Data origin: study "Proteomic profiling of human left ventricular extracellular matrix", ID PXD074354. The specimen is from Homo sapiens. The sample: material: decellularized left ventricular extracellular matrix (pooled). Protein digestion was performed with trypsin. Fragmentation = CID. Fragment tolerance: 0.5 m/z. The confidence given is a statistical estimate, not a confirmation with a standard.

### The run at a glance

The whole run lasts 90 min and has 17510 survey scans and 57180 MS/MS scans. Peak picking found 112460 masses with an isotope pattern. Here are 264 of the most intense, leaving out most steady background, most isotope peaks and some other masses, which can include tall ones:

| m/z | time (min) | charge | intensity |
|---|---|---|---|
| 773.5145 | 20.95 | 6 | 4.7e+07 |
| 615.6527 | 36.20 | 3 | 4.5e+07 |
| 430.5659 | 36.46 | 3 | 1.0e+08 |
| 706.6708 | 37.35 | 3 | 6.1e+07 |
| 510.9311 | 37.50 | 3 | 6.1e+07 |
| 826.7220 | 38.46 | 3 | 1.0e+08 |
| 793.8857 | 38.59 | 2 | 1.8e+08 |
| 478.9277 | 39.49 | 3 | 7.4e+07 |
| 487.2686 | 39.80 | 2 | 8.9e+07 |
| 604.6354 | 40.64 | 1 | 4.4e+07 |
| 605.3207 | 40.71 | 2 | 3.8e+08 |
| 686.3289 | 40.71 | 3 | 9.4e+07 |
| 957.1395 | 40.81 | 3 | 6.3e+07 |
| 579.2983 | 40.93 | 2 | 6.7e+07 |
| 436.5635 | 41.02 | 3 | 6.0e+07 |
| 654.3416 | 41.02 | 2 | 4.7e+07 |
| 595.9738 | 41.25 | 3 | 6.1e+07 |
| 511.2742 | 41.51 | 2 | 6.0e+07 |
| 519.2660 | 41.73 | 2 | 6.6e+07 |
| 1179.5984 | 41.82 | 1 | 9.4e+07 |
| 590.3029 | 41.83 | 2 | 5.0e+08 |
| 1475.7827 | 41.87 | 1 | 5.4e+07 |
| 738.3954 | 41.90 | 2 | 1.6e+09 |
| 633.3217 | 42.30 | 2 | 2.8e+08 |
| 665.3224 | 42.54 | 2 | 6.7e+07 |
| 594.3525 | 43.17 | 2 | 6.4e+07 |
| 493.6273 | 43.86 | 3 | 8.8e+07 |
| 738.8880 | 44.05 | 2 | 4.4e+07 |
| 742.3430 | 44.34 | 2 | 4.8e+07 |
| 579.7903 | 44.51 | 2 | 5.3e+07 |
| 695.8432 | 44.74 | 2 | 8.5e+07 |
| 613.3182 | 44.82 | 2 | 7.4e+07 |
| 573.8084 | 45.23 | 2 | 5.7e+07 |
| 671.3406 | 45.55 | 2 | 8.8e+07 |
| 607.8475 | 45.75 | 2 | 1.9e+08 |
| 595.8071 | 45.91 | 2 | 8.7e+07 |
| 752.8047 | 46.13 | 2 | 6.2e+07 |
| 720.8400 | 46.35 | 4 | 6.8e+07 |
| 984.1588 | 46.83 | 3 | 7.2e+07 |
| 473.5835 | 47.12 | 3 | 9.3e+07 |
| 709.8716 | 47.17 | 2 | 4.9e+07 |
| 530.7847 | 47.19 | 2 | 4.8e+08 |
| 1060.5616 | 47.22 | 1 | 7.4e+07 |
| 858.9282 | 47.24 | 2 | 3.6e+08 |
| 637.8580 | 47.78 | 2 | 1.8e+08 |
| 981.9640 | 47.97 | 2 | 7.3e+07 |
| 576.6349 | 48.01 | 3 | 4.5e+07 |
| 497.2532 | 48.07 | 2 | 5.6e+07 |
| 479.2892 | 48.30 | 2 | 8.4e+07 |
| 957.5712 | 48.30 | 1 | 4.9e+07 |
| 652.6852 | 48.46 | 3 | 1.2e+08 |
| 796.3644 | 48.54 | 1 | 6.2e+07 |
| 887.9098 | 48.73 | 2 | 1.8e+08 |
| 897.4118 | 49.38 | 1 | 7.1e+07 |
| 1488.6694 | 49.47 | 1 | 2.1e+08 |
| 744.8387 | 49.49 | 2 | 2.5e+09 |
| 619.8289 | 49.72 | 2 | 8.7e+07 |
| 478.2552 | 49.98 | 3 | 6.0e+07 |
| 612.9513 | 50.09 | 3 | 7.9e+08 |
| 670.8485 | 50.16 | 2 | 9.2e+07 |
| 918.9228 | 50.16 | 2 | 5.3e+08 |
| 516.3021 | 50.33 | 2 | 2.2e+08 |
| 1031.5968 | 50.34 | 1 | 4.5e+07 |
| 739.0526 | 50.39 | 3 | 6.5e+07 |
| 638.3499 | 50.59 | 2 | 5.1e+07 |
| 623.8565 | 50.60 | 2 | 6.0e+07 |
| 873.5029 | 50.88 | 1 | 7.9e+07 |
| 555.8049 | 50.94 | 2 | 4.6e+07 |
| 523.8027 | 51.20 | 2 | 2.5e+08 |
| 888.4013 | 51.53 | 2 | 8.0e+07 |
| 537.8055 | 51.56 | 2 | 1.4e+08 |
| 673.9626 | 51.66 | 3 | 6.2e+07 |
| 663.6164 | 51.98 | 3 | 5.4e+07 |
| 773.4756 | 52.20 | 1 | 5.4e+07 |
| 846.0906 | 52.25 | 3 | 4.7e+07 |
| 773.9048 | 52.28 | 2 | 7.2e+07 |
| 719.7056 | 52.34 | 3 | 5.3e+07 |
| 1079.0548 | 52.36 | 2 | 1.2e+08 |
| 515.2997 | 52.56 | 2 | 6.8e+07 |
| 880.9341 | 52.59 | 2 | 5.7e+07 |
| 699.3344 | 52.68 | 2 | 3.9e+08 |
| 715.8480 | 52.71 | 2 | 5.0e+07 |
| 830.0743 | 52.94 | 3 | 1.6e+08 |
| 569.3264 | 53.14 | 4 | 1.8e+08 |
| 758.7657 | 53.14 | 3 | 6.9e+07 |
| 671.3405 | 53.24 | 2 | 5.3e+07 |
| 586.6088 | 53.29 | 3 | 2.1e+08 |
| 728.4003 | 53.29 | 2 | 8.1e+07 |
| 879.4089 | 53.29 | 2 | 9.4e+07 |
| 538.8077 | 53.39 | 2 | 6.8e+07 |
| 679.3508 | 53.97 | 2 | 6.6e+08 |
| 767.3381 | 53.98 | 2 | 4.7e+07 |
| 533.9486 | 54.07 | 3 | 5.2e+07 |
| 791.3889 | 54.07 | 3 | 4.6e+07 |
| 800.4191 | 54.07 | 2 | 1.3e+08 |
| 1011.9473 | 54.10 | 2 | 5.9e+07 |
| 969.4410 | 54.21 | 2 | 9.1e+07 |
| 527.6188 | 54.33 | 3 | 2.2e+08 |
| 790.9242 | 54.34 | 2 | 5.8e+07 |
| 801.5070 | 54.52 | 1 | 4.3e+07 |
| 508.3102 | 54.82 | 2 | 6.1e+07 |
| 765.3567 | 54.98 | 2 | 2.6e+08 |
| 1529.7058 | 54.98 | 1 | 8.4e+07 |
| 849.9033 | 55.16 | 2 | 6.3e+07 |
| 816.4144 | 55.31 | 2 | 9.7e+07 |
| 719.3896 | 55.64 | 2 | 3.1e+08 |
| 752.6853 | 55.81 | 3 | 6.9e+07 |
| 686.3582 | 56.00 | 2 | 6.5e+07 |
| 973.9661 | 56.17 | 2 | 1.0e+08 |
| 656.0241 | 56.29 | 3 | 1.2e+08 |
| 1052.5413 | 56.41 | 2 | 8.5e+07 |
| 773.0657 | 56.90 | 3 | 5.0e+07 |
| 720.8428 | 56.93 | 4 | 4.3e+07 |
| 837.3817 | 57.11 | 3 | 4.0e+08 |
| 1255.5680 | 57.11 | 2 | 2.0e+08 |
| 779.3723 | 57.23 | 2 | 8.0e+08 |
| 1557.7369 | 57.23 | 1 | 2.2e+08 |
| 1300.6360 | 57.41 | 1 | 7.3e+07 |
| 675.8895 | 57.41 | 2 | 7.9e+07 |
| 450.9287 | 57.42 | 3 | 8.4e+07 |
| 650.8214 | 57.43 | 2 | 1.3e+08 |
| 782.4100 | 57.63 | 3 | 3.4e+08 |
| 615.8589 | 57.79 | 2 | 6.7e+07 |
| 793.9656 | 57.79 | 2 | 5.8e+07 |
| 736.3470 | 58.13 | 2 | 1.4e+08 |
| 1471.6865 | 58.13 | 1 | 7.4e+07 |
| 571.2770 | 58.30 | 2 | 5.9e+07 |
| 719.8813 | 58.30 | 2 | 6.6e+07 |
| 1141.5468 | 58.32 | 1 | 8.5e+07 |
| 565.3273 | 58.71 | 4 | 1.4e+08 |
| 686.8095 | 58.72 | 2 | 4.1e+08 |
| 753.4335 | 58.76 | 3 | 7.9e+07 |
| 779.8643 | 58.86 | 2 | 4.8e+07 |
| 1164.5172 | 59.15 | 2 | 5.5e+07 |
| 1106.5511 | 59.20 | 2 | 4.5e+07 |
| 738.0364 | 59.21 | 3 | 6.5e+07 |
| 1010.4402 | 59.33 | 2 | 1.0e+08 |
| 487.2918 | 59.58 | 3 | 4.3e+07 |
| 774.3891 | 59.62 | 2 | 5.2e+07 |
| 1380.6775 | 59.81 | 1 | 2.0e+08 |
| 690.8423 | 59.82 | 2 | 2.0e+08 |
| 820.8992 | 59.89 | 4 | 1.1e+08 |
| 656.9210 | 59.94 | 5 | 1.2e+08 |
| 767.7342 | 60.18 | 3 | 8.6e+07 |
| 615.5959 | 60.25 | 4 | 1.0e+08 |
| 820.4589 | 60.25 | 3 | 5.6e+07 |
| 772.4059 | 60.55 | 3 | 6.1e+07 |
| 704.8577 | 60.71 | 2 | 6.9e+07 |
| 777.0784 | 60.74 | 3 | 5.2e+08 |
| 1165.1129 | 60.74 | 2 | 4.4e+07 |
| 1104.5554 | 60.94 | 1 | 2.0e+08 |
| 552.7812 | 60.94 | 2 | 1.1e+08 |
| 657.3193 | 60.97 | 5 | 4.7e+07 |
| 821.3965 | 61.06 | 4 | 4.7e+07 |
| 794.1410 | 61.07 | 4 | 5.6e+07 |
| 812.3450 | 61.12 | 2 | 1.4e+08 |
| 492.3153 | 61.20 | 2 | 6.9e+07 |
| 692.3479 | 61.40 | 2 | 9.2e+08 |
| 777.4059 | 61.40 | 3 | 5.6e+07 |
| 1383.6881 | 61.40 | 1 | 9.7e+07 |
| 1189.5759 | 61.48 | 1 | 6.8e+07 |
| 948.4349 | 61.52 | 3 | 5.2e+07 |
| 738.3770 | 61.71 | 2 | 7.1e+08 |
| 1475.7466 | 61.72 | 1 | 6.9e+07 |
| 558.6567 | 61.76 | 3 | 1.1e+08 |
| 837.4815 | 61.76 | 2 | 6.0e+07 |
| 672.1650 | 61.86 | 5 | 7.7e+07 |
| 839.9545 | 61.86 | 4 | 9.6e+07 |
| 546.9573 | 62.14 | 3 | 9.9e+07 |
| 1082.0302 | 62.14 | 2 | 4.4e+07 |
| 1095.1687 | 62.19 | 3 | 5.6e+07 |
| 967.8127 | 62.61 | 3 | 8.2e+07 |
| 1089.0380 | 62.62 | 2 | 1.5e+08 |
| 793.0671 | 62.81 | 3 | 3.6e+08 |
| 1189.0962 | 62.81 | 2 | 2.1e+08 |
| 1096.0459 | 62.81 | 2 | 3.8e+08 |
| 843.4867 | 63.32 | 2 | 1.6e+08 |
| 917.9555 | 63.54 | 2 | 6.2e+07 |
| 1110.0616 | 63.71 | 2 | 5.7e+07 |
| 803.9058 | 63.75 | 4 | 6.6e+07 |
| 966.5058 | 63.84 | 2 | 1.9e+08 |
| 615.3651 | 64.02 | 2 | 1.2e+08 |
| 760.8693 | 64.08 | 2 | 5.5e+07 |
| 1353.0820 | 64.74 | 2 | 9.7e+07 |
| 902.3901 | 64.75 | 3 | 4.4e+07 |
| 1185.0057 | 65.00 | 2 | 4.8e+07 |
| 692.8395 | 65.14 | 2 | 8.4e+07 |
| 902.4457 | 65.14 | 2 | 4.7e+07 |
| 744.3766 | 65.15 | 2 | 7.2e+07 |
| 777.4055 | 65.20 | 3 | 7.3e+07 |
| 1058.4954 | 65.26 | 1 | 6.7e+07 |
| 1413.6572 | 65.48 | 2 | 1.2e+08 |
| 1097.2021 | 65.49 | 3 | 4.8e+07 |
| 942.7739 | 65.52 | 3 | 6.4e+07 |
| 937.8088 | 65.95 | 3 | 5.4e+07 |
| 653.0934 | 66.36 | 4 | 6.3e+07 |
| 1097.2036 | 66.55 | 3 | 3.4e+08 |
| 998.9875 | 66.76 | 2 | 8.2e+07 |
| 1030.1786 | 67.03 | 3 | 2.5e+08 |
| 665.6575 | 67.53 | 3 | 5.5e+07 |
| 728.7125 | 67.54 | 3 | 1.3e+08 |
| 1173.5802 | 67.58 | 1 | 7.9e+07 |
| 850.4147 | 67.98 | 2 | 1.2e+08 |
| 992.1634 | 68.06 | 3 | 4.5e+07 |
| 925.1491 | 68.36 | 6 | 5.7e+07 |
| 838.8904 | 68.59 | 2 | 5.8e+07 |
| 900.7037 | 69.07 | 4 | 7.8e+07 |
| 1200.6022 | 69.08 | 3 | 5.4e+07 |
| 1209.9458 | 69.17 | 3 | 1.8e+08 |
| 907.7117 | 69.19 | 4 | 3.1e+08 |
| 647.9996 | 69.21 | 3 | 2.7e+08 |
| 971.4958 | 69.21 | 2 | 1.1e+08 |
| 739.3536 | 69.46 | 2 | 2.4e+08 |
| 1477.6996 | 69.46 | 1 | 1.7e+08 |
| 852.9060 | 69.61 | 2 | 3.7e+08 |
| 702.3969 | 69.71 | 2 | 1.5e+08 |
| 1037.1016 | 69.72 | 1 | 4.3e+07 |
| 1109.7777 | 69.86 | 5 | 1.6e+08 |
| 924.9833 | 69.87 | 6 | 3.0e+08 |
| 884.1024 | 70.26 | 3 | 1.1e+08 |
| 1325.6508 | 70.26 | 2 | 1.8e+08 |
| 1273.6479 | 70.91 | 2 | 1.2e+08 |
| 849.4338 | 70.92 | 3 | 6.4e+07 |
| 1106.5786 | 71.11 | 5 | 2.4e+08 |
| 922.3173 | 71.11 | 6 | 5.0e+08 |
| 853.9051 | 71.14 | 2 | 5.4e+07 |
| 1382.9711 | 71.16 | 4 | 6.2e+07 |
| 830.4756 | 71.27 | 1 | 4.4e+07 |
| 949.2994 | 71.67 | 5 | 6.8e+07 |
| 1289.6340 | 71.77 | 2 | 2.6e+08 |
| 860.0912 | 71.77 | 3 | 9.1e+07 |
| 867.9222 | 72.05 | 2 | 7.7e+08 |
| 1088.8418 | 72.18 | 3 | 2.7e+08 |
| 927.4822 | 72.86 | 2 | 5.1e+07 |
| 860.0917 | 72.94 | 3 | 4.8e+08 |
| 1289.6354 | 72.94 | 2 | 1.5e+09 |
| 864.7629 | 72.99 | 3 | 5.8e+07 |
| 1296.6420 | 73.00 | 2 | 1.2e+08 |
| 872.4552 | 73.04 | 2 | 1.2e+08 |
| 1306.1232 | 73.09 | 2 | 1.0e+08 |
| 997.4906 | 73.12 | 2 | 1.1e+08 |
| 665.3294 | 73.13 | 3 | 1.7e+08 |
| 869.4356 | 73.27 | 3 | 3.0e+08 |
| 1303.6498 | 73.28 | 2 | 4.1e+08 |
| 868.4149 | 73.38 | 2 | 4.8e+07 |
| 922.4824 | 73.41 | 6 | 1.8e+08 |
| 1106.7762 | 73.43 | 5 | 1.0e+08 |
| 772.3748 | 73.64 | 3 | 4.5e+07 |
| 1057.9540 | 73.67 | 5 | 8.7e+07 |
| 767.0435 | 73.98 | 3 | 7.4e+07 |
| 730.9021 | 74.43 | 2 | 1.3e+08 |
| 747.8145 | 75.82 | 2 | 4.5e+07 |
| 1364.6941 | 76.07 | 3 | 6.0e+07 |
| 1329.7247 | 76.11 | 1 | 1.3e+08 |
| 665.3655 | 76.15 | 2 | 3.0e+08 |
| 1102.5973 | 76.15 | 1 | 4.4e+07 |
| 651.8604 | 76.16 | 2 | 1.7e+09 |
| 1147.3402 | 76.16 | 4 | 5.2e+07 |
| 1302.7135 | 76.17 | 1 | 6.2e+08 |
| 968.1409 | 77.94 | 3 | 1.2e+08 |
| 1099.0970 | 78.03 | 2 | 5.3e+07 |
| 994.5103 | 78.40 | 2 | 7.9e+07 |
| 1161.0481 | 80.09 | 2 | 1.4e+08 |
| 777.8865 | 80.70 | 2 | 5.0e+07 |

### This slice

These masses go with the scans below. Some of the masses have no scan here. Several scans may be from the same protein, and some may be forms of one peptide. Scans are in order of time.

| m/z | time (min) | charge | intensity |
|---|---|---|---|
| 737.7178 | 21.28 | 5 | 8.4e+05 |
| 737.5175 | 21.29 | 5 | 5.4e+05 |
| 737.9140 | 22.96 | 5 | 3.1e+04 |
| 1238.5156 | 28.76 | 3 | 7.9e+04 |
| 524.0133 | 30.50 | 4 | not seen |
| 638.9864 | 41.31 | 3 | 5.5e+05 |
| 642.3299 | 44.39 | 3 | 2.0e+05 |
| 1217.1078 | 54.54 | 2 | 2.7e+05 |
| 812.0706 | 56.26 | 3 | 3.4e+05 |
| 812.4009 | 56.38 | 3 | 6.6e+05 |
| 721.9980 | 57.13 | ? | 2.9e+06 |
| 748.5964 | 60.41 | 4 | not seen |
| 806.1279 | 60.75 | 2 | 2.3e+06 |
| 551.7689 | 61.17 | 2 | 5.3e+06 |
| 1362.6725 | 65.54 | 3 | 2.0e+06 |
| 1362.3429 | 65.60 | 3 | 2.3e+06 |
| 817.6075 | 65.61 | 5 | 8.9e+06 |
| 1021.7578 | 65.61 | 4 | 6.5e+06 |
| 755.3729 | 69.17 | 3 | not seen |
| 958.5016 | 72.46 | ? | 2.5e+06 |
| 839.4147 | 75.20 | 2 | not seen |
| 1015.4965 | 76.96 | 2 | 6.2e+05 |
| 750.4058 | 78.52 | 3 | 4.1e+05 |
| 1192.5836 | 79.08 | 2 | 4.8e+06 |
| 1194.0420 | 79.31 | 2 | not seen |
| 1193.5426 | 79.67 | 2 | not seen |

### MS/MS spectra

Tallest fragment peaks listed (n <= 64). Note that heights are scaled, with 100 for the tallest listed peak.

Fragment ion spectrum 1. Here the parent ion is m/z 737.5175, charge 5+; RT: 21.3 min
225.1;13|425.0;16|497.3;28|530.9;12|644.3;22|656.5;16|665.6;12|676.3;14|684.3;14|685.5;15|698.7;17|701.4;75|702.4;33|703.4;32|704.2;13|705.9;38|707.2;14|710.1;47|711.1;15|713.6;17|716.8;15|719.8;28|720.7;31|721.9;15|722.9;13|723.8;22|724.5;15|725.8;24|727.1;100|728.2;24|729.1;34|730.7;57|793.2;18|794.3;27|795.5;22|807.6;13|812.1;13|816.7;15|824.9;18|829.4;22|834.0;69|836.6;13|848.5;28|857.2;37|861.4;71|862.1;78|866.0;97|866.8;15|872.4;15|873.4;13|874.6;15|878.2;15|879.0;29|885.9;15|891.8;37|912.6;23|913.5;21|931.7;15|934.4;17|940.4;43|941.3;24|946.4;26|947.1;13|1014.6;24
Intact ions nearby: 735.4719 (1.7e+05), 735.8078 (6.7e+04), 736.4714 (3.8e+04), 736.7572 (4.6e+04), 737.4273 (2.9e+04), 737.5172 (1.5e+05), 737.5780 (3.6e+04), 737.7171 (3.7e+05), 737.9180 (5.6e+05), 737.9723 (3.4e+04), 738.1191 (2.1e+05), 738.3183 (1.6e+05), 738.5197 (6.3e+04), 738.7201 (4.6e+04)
Annotation:
mz,ion
497.3,y(4)
644.3,y(5)
701.4,y(6)
848.5,y(7)
425.0,y(7)++
727.1,y(14)++
891.8,y(27)+++
225.1,b(2)
946.4,b(19)-H2O++ or b(29)+++
702.4,y(6) isotope
Top hit: SHQSSYGQHGSGSSQSSGYGQHGSSSGQTFGFGQHR
Certainty: probable

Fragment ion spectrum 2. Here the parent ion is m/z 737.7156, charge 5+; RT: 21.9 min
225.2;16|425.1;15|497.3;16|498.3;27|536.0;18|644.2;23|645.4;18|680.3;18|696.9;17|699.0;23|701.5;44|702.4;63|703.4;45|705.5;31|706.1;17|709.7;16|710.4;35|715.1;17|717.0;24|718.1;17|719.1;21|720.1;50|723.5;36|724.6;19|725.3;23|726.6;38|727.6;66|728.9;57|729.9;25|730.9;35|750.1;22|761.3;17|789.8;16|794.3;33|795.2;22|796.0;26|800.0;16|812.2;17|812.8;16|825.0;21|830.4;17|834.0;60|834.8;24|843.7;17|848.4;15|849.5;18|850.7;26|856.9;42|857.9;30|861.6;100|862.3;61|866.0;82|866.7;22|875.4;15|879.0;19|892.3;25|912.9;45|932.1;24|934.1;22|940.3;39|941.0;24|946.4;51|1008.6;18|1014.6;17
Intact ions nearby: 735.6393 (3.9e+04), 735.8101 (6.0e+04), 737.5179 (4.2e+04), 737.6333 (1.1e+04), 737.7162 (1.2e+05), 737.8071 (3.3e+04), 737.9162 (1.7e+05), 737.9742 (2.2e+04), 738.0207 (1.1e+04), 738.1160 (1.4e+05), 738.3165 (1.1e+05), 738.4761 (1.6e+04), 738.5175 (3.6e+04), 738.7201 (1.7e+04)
Annotation:
mz,ion
497.3,y(4)
644.2,y(5)
701.5,y(6)
848.4,y(7)
225.2,b(2)
875.4,b(8)
830.4,y(7)-H2O
946.4,b(29)+++ or b(19)-H2O++
Top hit: SHQSSYGQHGSGSSQSSGYGQHGSSSGQTFGFGQHR isolated at M+1
Certainty: outside chance
Competing matches: SHQSSYGQHGSGSSQSSGYGQHGSSSGQTFGFGQ(+0.98)HR, outside chance; SHQSSYGQHGSGSSQSSGYGQHGSSSGQ(+0.98)TFGFGQHR, outside chance; SHQSSYGQHGSGSSQ(+0.98)SSGYGQHGSSSGQTFGFGQHR, outside chance

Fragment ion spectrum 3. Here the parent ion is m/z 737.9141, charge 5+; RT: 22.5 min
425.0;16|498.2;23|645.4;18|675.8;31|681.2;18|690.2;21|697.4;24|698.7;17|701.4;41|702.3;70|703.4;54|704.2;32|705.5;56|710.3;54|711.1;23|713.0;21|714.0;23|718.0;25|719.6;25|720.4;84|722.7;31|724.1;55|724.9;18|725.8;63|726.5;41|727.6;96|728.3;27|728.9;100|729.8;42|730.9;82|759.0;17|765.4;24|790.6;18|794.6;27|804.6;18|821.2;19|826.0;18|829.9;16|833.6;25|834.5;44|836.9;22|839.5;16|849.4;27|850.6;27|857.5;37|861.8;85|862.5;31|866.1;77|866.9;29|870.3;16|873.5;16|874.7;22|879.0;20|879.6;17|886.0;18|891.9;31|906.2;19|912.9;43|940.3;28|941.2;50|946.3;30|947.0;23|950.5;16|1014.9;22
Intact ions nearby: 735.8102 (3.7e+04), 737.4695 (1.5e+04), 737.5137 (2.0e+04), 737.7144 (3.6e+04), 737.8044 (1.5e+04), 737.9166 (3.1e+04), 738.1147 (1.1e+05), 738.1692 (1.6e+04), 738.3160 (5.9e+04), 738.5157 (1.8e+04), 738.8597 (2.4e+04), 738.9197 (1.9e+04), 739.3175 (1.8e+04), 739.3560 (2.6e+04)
Annotation:
mz,ion
498.2,y(4)
645.4,y(5)
702.3,y(6)
849.4,y(7)
950.5,y(8)
724.1,y(21)+++
891.9,y(27)+++
690.2,b(6)
946.3,b(29)+++ or b(19)-H2O++
Top hit: SHQSSYGQHGSGSSQSSGYGQHGSSSGQTFGFGQ(+0.98)HR isolated at M+1
Certainty: favoured

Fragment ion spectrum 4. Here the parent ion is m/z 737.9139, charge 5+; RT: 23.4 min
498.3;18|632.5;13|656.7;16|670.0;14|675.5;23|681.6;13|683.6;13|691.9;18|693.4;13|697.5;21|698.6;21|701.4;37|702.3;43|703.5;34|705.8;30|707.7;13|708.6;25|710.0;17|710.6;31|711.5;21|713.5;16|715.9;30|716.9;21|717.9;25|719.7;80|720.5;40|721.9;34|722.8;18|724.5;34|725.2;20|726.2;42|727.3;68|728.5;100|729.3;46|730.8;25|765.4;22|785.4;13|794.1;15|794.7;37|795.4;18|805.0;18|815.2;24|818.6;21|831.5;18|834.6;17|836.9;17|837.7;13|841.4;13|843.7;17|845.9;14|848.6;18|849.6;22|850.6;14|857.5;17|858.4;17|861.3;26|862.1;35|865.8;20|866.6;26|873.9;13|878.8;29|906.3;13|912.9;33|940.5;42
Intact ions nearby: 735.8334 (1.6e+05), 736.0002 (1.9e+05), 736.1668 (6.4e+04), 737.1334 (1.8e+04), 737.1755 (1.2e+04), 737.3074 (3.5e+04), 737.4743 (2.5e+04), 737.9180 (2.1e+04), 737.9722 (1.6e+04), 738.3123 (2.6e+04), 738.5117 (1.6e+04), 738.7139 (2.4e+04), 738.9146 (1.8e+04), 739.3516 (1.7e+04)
Annotation:
mz,ion
498.3,y(4)
702.3,y(6)
873.9,b(18)++
Top hit: SHQSSYGQHGSGSSQSSGYGQHGSSSGQTFGFGQ(+0.98)HR isolated at M+1
Certainty: uncertain
Competing matches: SHQSSYGQHGSGSSQ(+0.98)SSGYGQHGSSSGQTFGFGQHR isolated at M+1, outside chance

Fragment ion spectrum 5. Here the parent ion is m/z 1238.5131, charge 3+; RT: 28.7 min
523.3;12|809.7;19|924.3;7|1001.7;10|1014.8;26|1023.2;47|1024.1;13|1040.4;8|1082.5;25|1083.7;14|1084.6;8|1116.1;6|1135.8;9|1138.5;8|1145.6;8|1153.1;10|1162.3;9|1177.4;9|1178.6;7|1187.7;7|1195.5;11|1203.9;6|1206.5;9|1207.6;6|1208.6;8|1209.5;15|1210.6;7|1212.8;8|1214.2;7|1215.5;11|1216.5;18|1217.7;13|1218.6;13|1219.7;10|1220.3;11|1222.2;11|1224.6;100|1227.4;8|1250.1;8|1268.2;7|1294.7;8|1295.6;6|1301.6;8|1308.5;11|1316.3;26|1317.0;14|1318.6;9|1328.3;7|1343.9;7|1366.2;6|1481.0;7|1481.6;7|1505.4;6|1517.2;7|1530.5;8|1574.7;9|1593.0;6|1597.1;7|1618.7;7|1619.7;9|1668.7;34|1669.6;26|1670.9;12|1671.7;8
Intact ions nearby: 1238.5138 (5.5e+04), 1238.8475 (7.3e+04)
Annotation:
mz,ion
523.3,y(5)
1145.6,y(10)
1618.7,y(14)
1023.2,y(18)++
1116.1,y(20)++
1224.6,y(22)++
1268.2,y(23)++
1530.5,y(29)++
1082.5,b(12)
1668.7,b(18)
1177.4,b(24)++
1083.7,b(12) isotope
1619.7,y(14) isotope
1669.6,b(18) isotope
Top hit: GGQGHGC(+57.02)VSGGQPSGC(+57.02)GQPESNPC(+57.02)SQ(+0.98)SYSQ(+0.98)RGYGAR
Certainty: outside chance
Competing matches: GGQGHGC(+57.02)VSGGQPSGC(+57.02)GQPESN(+0.98)PC(+57.02)SQSYSQ(+0.98)RGYGAR, outside chance; GGQGHGC(+57.02)VSGGQPSGC(+57.02)GQ(+0.98)PESNPC(+57.02)SQSYSQ(+0.98)RGYGAR, outside chance; GGQGHGC(+57.02)VSGGQPSGC(+57.02)GQPESN(+0.98)PC(+57.02)SQ(+0.98)SYSQRGYGAR, outside chance
The peaks do not settle the modification site.

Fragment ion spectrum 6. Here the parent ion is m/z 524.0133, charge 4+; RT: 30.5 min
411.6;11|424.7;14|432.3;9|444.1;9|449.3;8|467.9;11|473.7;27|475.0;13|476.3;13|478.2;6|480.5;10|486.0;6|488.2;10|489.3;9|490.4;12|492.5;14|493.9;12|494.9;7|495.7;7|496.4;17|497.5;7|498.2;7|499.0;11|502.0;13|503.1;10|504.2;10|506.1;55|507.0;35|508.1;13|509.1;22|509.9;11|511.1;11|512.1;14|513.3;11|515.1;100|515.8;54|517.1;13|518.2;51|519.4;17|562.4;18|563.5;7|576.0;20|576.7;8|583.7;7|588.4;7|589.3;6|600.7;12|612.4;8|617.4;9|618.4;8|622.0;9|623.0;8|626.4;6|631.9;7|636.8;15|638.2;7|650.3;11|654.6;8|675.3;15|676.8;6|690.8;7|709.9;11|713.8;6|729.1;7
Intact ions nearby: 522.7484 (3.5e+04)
Annotation:
mz,ion
562.4,y(5)
675.3,y(6)
515.1,b(9)++
709.9,b(12)++ or y(12)-H2O++
563.5,y(5) isotope
Top hit: IHTTGFKDQNEM(+15.99)LSSLQK
Certainty: probable

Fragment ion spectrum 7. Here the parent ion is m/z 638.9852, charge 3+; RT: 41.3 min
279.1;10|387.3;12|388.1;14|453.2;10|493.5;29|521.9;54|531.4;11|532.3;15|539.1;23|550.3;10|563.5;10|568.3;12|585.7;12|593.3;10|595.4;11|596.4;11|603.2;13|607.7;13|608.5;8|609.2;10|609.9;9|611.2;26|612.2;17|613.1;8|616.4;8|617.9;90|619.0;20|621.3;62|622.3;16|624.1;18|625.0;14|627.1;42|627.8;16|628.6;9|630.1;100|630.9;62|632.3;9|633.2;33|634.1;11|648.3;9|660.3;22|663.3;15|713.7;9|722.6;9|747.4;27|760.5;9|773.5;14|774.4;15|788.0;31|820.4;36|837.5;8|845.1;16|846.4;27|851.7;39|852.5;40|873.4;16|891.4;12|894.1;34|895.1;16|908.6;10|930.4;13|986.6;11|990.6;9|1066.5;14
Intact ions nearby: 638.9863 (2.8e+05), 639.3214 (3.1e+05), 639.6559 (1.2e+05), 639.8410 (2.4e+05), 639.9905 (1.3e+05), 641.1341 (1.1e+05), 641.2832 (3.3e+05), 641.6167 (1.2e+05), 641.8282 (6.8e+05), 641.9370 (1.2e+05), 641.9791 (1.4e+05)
Annotation:
mz,ion
531.4,y(4)
660.3,y(5)
773.5,y(6)
493.5,y(8)++
521.9,y(9)++
627.1,y(11)++
820.4,y(14)++
894.1,y(15)++
663.3,b(5)
760.5,b(6)
873.4,b(7)
930.4,b(8)
387.3,y(6)++ or b(3)-H2O
633.2,p-H2O+++
Top hit: KM(+15.99)EEEPLGPDLEDLKR
Certainty: secure

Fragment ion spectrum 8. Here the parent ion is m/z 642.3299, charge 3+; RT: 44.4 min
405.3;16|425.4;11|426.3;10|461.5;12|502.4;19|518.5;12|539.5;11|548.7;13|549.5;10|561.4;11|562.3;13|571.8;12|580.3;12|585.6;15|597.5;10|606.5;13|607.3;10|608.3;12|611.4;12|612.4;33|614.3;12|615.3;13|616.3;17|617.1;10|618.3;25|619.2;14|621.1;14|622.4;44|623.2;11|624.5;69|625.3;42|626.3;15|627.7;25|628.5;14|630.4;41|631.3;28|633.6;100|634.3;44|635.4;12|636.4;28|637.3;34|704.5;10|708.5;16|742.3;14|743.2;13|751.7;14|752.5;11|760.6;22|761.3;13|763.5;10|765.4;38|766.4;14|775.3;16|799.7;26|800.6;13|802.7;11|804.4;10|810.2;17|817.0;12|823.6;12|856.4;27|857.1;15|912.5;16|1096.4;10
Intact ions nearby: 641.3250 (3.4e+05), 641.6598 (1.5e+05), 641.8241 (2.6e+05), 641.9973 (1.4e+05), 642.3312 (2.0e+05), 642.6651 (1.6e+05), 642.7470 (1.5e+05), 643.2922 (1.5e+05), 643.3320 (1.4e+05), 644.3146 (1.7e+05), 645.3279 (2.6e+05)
Annotation: -
Top hit: unknown

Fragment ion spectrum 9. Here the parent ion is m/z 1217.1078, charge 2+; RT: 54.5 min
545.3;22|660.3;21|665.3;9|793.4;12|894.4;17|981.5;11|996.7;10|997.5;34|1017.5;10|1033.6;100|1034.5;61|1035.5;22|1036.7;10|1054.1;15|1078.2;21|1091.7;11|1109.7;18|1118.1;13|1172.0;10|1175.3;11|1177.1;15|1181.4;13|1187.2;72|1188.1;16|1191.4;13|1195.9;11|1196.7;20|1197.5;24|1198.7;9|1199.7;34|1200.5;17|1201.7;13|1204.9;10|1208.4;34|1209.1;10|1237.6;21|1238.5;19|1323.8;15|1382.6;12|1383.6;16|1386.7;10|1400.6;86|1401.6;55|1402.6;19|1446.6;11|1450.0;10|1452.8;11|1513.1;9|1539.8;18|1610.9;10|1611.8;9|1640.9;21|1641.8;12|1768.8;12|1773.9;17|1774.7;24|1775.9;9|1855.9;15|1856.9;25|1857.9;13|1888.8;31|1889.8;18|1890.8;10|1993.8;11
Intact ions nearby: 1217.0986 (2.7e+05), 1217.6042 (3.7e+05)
Annotation:
mz,ion
545.3,y(5)
660.3,y(6)
1033.6,y(9)
1196.7,y(10)
1452.8,y(12)
1539.8,y(13)
1640.9,y(14)
1768.8,y(15)
1855.9,y(16)
665.3,b(6)
793.4,b(7)
894.4,b(8)
981.5,b(9)
1109.7,b(10)
1237.6,b(11)
1400.6,b(12)
1610.9,b(14)
1773.9,b(15)
1888.8,b(16)
1382.6,b(12)-H2O
1383.6,b(12)-NH3
1208.4,p-H2O++
1034.5,y(9) isotope
1238.5,b(11) isotope
1401.6,b(12) isotope
1611.8,b(14) isotope
1641.8,y(14) isotope
1889.8,b(16) isotope
Top hit: AQQIHSQTSQQYPLYDLDLGK
Certainty: secure

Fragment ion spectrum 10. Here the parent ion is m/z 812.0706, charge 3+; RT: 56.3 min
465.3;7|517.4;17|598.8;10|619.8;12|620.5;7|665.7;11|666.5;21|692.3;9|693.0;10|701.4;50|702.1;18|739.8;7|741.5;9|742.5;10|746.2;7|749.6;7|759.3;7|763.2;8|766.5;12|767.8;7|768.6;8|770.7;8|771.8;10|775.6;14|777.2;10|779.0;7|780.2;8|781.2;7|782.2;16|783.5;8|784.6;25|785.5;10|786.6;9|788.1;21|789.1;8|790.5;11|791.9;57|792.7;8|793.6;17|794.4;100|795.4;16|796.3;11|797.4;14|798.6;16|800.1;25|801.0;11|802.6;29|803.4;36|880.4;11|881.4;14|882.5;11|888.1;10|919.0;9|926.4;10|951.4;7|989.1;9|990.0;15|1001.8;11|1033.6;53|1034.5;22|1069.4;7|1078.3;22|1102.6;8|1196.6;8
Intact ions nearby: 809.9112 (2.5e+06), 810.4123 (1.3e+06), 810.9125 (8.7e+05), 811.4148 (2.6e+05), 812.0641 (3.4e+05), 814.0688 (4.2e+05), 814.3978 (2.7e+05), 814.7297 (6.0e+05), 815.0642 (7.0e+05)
Annotation:
mz,ion
1033.6,y(9)
517.4,y(9)++
1196.6,y(10)
598.8,y(10)++
770.7,y(13)++
666.5,b(6)
794.4,b(7)
619.8,b(11)++
701.4,b(12)++
888.1,b(15)++
795.4,b(7) isotope
1034.5,y(9) isotope
Top hit: AQ(+0.98)QIHSQTSQQYPLYDLDLGK
Certainty: outside chance
Competing matches: AQQIHSQTSQQ(+0.98)YPLYDLDLGK, outside chance; AQQIHSQTSQ(+0.98)QYPLYDLDLGK, outside chance; AQQ(+0.98)IHSQTSQQYPLYDLDLGK, outside chance
The peaks do not settle the modification site.

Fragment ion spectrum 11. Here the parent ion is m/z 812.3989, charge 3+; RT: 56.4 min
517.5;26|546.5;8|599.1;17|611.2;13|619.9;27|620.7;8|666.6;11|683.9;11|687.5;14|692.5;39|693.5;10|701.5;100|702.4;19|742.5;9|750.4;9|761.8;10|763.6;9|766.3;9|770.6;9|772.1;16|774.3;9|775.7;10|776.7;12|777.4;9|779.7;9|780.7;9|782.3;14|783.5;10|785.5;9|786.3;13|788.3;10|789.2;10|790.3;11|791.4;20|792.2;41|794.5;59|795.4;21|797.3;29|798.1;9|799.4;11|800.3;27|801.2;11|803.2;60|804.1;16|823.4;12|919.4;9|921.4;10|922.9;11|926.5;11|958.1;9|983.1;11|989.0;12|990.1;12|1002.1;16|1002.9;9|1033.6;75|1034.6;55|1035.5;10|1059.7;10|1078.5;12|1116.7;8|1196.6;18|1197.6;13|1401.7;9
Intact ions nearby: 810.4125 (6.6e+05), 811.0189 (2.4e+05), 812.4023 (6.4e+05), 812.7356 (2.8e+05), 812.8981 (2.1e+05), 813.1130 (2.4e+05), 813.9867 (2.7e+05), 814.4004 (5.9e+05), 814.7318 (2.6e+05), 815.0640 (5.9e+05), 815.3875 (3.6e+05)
Annotation:
mz,ion
823.4,y(7)
1033.6,y(9)
517.5,y(9)++
1196.6,y(10)
599.1,y(10)++
770.6,y(13)++
794.5,b(7)
619.9,b(11)++
1401.7,b(12)
701.5,b(12)++
1002.1,b(17)++
1059.7,b(18)++
777.4,b(7)-NH3
692.5,b(12)-H2O++
795.4,b(7) isotope
1034.6,y(9) isotope
1197.6,y(10) isotope
Top hit: AQ(+0.98)QIHSQTSQQYPLYDLDLGK isolated at M+1
Certainty: uncertain
Competing matches: AQQ(+0.98)IHSQTSQQYPLYDLDLGK isolated at M+1, outside chance

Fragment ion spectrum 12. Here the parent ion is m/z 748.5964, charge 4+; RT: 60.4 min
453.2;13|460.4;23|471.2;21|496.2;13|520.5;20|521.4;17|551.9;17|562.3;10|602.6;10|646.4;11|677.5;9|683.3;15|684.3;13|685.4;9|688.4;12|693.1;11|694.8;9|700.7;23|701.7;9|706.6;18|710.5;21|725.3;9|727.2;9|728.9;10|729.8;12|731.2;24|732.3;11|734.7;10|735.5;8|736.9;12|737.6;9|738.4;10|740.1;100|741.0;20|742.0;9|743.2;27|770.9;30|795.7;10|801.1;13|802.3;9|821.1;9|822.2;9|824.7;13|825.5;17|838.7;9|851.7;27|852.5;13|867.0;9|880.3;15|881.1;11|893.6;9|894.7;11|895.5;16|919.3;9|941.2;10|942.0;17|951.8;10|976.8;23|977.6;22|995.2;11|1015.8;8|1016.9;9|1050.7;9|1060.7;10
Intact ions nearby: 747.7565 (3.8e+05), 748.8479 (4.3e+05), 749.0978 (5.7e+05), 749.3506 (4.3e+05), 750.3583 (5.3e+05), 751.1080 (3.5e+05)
Annotation:
mz,ion
801.1,y(13)++
851.7,y(14)++
683.3,b(5)
893.6,b(7)
867.0,b(14)++
Top hit: YKVEYPIM(+15.99)YSTDPENGHIFN(+0.98)C(+57.02)IQR
Certainty: outside chance
Competing matches: YKVEYPIM(+15.99)YSTDPEN(+0.98)GHIFNC(+57.02)IQR, outside chance; YKVEYPIM(+15.99)YSTDPENGHIFNC(+57.02)IQ(+0.98)R, outside chance
The peaks do not settle the modification site.

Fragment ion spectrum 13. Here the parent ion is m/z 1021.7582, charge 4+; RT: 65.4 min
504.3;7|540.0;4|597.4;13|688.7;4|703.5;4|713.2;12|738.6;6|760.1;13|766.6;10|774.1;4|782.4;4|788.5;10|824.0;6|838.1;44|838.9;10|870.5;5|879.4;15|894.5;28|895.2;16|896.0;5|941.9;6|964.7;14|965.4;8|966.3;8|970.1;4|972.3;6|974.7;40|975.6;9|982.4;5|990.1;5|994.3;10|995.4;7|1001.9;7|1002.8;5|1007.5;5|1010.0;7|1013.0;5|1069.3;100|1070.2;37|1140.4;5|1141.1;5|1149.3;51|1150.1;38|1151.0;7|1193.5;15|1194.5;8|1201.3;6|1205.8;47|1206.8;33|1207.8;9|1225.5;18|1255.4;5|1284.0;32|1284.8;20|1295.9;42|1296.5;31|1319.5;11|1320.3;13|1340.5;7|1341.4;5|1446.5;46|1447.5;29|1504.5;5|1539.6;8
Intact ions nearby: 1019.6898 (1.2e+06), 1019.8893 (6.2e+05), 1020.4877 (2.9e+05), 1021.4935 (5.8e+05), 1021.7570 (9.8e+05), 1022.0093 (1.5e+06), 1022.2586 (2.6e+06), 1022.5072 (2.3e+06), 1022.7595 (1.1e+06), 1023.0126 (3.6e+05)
Annotation:
mz,ion
970.1,y(16)++
1069.3,y(18)++
713.2,y(18)+++
1149.3,y(19)++
766.6,y(19)+++
1205.8,y(20)++
1255.4,y(21)++
1284.0,y(22)++
1340.5,y(23)++
1446.5,y(25)++
964.7,y(25)+++
1295.9,y(35)+++
1319.5,y(36)+++
870.5,b(9)
1007.5,b(10)
504.3,b(10)++
1193.5,b(12)
703.5,b(14)++
760.1,b(15)++
838.1,b(17)++
894.5,b(18)++
974.7,b(19)++
965.4,b(19)-H2O++
597.4,b(7) or b(12)++
788.5,b(16)++ or b(23)+++
1194.5,b(12) isotope
Top hit: KAPDAGGC(+57.02)LHADPDLGVLC(+57.02)PTGC(+57.02)QLQEALLQQERPIR
Certainty: probable

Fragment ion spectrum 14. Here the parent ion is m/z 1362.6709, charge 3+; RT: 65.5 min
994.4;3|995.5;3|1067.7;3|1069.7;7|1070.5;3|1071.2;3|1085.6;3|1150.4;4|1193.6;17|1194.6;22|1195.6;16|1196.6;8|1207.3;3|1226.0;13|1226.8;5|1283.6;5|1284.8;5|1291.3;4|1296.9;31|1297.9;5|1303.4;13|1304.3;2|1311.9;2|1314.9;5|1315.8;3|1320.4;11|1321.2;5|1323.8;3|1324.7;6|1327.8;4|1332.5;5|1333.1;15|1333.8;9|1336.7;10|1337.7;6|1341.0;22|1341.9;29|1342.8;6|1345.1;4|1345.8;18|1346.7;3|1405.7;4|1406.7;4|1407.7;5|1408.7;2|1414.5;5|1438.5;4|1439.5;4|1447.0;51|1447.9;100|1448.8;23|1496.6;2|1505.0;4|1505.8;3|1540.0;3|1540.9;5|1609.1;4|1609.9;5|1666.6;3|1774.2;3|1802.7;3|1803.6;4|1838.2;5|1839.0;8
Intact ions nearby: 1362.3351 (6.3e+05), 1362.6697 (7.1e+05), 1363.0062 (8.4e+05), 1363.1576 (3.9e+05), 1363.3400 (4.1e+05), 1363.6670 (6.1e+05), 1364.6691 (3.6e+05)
Annotation:
mz,ion
1284.8,y(22)++
1341.0,y(23)++
1447.0,y(25)++
1320.4,y(36)+++
1193.6,b(12)
1405.7,b(14)
1336.7,y(11)-H2O
1226.0,y(33)+++ or y(10)
Top hit: KAPDAGGC(+57.02)LHADPDLGVLC(+57.02)PTGC(+57.02)QLQEALLQ(+0.98)Q(+0.98)ERPIR
Certainty: outside chance
Competing matches: KAPDAGGC(+57.02)LHADPDLGVLC(+57.02)PTGC(+57.02)Q(+0.98)LQEALLQQ(+0.98)ERPIR, outside chance; KAPDAGGC(+57.02)LHADPDLGVLC(+57.02)PTGC(+57.02)QLQ(+0.98)EALLQQ(+0.98)ERPIR, outside chance; KAPDAGGC(+57.02)LHADPDLGVLC(+57.02)PTGC(+57.02)Q(+0.98)LQEALLQ(+0.98)QERPIR, outside chance
The peaks do not settle the modification site.

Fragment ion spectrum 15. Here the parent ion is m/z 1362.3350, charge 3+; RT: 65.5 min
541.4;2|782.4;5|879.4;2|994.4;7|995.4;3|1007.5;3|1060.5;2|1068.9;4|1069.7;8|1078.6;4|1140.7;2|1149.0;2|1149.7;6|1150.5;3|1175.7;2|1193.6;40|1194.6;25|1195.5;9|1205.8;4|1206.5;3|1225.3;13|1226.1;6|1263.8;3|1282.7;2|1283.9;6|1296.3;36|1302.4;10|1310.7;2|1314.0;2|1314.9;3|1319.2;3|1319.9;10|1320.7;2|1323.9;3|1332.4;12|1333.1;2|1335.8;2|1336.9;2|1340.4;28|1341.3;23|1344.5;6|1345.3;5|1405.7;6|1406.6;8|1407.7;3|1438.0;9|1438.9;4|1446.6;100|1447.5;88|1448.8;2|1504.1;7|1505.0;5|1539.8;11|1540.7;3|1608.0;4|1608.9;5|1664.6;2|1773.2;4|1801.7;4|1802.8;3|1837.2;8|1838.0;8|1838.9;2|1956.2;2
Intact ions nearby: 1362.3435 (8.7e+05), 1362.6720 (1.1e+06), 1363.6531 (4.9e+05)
Annotation:
mz,ion
541.4,y(4)
1069.7,y(18)++
1149.7,y(19)++
1340.4,y(23)++
1446.6,y(25)++
1539.8,y(27)++
1225.3,y(33)+++
1263.8,y(34)+++
1296.3,y(35)+++
1319.9,y(36)+++
1007.5,b(10)
1078.6,b(11)
1193.6,b(12)
1405.7,b(14)
1302.4,b(25)++
1956.2,b(36)++
1335.8,y(11)-H2O
1438.0,y(25)-H2O++ or y(25)-NH3++
1194.6,b(12) isotope
Top hit: KAPDAGGC(+57.02)LHADPDLGVLC(+57.02)PTGC(+57.02)QLQEALLQQ(+0.98)ERPIR
Certainty: outside chance
Competing matches: KAPDAGGC(+57.02)LHADPDLGVLC(+57.02)PTGC(+57.02)QLQEALLQ(+0.98)QERPIR, outside chance; KAPDAGGC(+57.02)LHADPDLGVLC(+57.02)PTGC(+57.02)QLQ(+0.98)EALLQQERPIR, outside chance; KAPDAGGC(+57.02)LHADPDLGVLC(+57.02)PTGC(+57.02)Q(+0.98)LQEALLQQERPIR, outside chance
The peaks do not settle the modification site.

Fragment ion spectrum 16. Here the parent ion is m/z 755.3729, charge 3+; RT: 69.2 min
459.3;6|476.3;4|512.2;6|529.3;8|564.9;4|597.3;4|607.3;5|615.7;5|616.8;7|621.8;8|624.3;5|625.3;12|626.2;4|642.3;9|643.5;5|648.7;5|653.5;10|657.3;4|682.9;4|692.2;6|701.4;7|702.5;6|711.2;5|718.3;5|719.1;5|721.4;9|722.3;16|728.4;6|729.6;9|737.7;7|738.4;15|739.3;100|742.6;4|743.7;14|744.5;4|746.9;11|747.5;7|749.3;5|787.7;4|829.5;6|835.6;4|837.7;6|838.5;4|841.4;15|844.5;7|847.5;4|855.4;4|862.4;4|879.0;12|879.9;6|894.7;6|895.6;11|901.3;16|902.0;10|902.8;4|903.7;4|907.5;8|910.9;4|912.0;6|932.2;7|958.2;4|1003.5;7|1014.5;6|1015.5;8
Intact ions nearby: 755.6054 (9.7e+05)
Annotation:
mz,ion
459.3,y(5)
701.4,y(7)
829.5,y(8)
1015.5,y(10)
729.6,y(15)++
476.3,b(5)
625.3,b(13)++
Top hit: AFSAVDTDGNGTIN(+0.98)AQELGAALK
Certainty: uncertain
Competing matches: AFSAVDTDGN(+0.98)GTINAQELGAALK, outside chance
The peaks do not settle the modification site.

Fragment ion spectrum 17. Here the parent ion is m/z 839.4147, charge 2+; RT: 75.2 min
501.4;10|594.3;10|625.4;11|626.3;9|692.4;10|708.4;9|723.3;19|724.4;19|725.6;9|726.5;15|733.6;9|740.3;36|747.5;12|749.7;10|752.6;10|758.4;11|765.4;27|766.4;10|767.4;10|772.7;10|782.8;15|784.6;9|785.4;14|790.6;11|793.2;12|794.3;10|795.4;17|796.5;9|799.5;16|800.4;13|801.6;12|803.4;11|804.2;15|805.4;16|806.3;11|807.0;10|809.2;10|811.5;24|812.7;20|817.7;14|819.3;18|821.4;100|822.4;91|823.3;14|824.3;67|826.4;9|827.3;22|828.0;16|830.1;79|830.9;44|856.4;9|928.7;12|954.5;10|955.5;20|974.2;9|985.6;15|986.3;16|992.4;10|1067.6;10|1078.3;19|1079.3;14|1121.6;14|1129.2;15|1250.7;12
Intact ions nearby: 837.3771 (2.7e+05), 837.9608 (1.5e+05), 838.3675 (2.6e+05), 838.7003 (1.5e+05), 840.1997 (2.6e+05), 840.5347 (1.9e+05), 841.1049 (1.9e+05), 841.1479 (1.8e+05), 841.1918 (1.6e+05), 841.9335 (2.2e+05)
Annotation:
mz,ion
501.4,y(4)
765.4,y(6)
992.4,y(8)
1121.6,y(9)
1250.7,y(10)
733.6,y(12)++
747.5,y(6)-H2O
830.1,p-H2O++
766.4,y(6) isotope
Top hit: DPNTEENLTYLQLK
Certainty: secure

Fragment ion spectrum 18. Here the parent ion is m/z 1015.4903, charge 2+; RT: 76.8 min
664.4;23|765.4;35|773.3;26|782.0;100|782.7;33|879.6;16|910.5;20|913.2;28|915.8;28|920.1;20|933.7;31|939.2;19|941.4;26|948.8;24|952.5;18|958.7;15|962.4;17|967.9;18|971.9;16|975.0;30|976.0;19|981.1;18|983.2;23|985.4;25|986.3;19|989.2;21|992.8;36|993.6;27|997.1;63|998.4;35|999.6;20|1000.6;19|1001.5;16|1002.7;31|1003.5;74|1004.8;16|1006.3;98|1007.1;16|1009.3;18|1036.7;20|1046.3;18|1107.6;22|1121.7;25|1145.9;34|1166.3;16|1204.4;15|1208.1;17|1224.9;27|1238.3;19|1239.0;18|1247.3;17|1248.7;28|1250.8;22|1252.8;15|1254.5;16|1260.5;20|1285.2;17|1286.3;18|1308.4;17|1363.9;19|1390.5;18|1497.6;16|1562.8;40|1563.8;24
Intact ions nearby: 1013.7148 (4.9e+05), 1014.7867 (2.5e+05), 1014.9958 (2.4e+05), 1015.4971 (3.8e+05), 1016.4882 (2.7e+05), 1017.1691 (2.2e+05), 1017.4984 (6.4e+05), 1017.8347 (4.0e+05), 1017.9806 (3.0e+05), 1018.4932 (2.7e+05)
Annotation:
mz,ion
664.4,y(5)
765.4,y(6)
992.8,y(8)
1121.7,y(9)
1563.8,y(13)
782.7,y(13)++
1006.3,p-H2O++
993.6,y(8) isotope
Top hit: GFFDPN(+0.98)TEENLTYLQLK
Certainty: outside chance
Competing matches: GFFDPNTEENLTYLQLK isolated at M+1, outside chance
The extra dalton could be deamidation or an isotope peak.

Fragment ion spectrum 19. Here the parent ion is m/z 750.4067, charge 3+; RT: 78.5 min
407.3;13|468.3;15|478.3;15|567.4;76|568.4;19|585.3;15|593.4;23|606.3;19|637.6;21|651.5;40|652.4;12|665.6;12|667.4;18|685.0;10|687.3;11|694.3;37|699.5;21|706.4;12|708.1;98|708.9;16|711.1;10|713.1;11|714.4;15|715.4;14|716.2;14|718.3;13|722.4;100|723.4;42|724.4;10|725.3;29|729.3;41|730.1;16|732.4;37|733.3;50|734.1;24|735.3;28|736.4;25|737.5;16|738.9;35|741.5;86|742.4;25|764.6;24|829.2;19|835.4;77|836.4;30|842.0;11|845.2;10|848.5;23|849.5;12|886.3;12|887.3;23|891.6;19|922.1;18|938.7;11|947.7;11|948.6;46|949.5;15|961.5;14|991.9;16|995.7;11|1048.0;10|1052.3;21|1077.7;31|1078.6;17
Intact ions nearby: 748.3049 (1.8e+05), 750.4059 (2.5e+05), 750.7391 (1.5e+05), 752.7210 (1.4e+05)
Annotation:
mz,ion
407.3,y(3)
478.3,y(4)
593.4,y(5)
722.4,y(6)
835.4,y(7)
948.6,y(8)
1077.7,y(9)
842.0,y(14)++
891.6,y(15)++
1048.0,y(18)++
468.3,b(5)
567.4,b(6)
651.5,b(12)++
708.1,b(13)++
764.6,b(14)++
829.2,b(15)++
922.1,b(17)++
995.7,b(18)++
1052.3,b(19)++
568.4,b(6) isotope
723.4,y(6) isotope
836.4,y(7) isotope
949.5,y(8) isotope
1078.6,y(9) isotope
Top hit: PGLSLVKENYAELLEDAFLK
Certainty: probable

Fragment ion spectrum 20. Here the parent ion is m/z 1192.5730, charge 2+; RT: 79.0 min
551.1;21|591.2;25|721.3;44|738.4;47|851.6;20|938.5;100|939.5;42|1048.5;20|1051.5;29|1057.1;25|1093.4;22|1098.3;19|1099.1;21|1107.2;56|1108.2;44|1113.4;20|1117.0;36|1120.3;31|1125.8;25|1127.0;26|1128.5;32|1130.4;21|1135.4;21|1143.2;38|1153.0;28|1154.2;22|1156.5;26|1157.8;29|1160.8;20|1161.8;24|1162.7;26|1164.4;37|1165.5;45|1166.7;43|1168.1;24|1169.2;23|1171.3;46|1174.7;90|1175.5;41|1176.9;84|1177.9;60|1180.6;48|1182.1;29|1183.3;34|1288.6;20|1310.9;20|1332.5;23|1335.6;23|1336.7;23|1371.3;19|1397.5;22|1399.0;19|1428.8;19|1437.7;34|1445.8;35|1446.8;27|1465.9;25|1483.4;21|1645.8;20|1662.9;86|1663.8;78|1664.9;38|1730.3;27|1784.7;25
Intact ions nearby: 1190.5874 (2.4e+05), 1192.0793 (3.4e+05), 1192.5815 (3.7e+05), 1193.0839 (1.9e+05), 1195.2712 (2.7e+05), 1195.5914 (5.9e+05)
Annotation:
mz,ion
591.2,y(5)
738.4,y(6)
851.6,y(7)
938.5,y(8)
1051.5,y(9)
1336.7,y(12)
1437.7,y(13)
1663.8,y(15)
1057.1,y(19)++
721.3,b(7)
1048.5,b(10)
1645.8,y(15)-H2O
1183.3,p-H2O++
939.5,y(8) isotope
1664.9,y(15) isotope
Top hit: AVTGYNDPETGN(+0.98)IISLFQAMNK
Certainty: favoured
Competing matches: AVTGYNDPETGNIISLFQAMNK isolated at M+1, outside chance

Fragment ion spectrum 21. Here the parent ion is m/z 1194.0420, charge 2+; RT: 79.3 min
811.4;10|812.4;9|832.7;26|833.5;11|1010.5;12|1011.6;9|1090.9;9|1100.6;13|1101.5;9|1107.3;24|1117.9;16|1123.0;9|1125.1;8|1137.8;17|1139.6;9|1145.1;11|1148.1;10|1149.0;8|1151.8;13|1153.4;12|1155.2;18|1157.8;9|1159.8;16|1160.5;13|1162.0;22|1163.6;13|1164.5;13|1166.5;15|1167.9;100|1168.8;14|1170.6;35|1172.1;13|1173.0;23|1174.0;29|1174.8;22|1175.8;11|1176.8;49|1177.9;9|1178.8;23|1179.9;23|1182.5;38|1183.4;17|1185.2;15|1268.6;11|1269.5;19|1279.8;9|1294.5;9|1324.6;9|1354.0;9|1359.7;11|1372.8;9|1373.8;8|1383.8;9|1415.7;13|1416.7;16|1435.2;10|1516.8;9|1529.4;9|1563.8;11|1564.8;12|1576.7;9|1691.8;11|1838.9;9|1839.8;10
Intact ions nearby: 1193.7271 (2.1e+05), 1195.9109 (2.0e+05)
Annotation:
mz,ion
811.4,y(7)
1269.5,y(11)
1416.7,y(12)
1563.8,y(13)
1691.8,y(14)
1838.9,y(15)
1576.7,b(13)
1100.6,b(9)-H2O
1185.2,p-H2O++
1564.8,y(13) isotope
1839.8,y(15) isotope
Top hit: ENAAYFQFFEEAQ(+0.98)STEAYLK
Certainty: outside chance
Competing matches: ENAAYFQ(+0.98)FFEEAQSTEAYLK, outside chance
The peaks do not settle the modification site.

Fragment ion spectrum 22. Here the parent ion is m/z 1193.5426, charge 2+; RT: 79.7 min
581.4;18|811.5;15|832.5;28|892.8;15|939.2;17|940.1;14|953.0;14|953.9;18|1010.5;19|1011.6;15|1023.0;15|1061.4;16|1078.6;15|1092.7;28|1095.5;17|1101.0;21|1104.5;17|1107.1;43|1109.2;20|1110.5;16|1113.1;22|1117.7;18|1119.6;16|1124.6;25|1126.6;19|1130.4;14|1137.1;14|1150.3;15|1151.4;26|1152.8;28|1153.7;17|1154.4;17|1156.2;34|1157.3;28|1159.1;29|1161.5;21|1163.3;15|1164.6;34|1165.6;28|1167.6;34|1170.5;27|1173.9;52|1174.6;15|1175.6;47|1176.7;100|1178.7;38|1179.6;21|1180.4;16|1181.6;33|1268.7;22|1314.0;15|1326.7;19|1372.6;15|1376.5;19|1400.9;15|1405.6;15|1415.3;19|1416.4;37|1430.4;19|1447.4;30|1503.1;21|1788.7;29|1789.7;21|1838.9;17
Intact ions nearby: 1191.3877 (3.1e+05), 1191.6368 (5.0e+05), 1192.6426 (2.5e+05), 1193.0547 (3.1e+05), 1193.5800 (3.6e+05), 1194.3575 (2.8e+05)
Annotation:
mz,ion
811.5,y(7)
939.2,y(8)
1010.5,y(9)
1268.7,y(11)
1376.5,b(11)
1011.6,y(9) isotope
Top hit: ENAAYFQFFEEAQSTEAYLK
Certainty: probable

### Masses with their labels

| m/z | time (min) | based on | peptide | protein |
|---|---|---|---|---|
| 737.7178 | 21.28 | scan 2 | SHQSSYGQHGSGSSQSSGYGQHGSSSGQTFGFGQHR isolated at M+1 (only a guess) | FLG2, a contaminant, if the peptide is right |
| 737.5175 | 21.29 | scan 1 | SHQSSYGQHGSGSSQSSGYGQHGSSSGQTFGFGQHR | FLG2, a contaminant |
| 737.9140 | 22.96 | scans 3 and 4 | SHQSSYGQHGSGSSQSSGYGQHGSSSGQTFGFGQ(+0.98)HR isolated at M+1 (uncertain) | FLG2, a contaminant, if the peptide is right |
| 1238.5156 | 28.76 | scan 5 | GGQGHGC(+57.02)VSGGQPSGC(+57.02)GQPESNPC(+57.02)SQ(+0.98)SYSQ(+0.98)RGYGAR (only a guess) | FLG2, a contaminant, if the peptide is right |
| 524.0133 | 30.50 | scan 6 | IHTTGFKDQNEM(+15.99)LSSLQK | DMD |
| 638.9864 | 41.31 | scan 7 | KM(+15.99)EEEPLGPDLEDLKR | DMD |
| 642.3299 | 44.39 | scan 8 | no label | - |
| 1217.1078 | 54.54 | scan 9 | AQQIHSQTSQQYPLYDLDLGK | DSP |
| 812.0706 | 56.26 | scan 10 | AQ(+0.98)QIHSQTSQQYPLYDLDLGK (only a guess) | DSP, if the peptide is right |
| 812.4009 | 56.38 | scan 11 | AQ(+0.98)QIHSQTSQQYPLYDLDLGK isolated at M+1 (uncertain) | DSP |
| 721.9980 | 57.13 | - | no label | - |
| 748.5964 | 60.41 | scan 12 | YKVEYPIM(+15.99)YSTDPENGHIFN(+0.98)C(+57.02)IQR (site uncertain) | MGST3 |
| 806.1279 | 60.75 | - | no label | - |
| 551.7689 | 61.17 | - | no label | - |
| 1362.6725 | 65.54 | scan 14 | KAPDAGGC(+57.02)LHADPDLGVLC(+57.02)PTGC(+57.02)QLQEALLQ(+0.98)Q(+0.98)ERPIR (only a guess) | FGB, if the peptide is right |
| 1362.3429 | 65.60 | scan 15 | KAPDAGGC(+57.02)LHADPDLGVLC(+57.02)PTGC(+57.02)QLQEALLQQ(+0.98)ERPIR (site uncertain) | FGB |
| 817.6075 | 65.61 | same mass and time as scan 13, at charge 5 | KAPDAGGC(+57.02)LHADPDLGVLC(+57.02)PTGC(+57.02)QLQEALLQQERPIR | FGB |
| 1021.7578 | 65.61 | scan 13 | KAPDAGGC(+57.02)LHADPDLGVLC(+57.02)PTGC(+57.02)QLQEALLQQERPIR | FGB |
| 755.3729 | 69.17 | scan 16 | AFSAVDTDGNGTIN(+0.98)AQELGAALK (site uncertain) | CALML5, a contaminant |
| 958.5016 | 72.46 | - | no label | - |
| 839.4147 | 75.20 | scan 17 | DPNTEENLTYLQLK | DSP |
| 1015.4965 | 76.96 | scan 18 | GFFDPN(+0.98)TEENLTYLQLK (only a guess) | DSP, if the peptide is right |
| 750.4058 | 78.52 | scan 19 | PGLSLVKENYAELLEDAFLK | - |
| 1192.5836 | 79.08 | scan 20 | AVTGYNDPETGN(+0.98)IISLFQAMNK (modification uncertain) | DSP |
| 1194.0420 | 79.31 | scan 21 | ENAAYFQFFEEAQ(+0.98)STEAYLK (only a guess) | DSP, if the peptide is right |
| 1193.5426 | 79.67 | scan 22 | ENAAYFQFFEEAQSTEAYLK | DSP |

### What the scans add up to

- Scans 6 and 7: 2 peptides of Dystrophin (DMD, P11532). These scans cover residues 473-488 and 585-602 of its 3685 residues.
- Scans 9, 11, 17, 20 and 22: 4 peptides of Desmoplakin (DSP, P15924). These scans cover residues 374-393, 835-855, 2335-2356 and 2417-2430 of its 2871 residues. Scans 10, 18 and 21 may belong here too.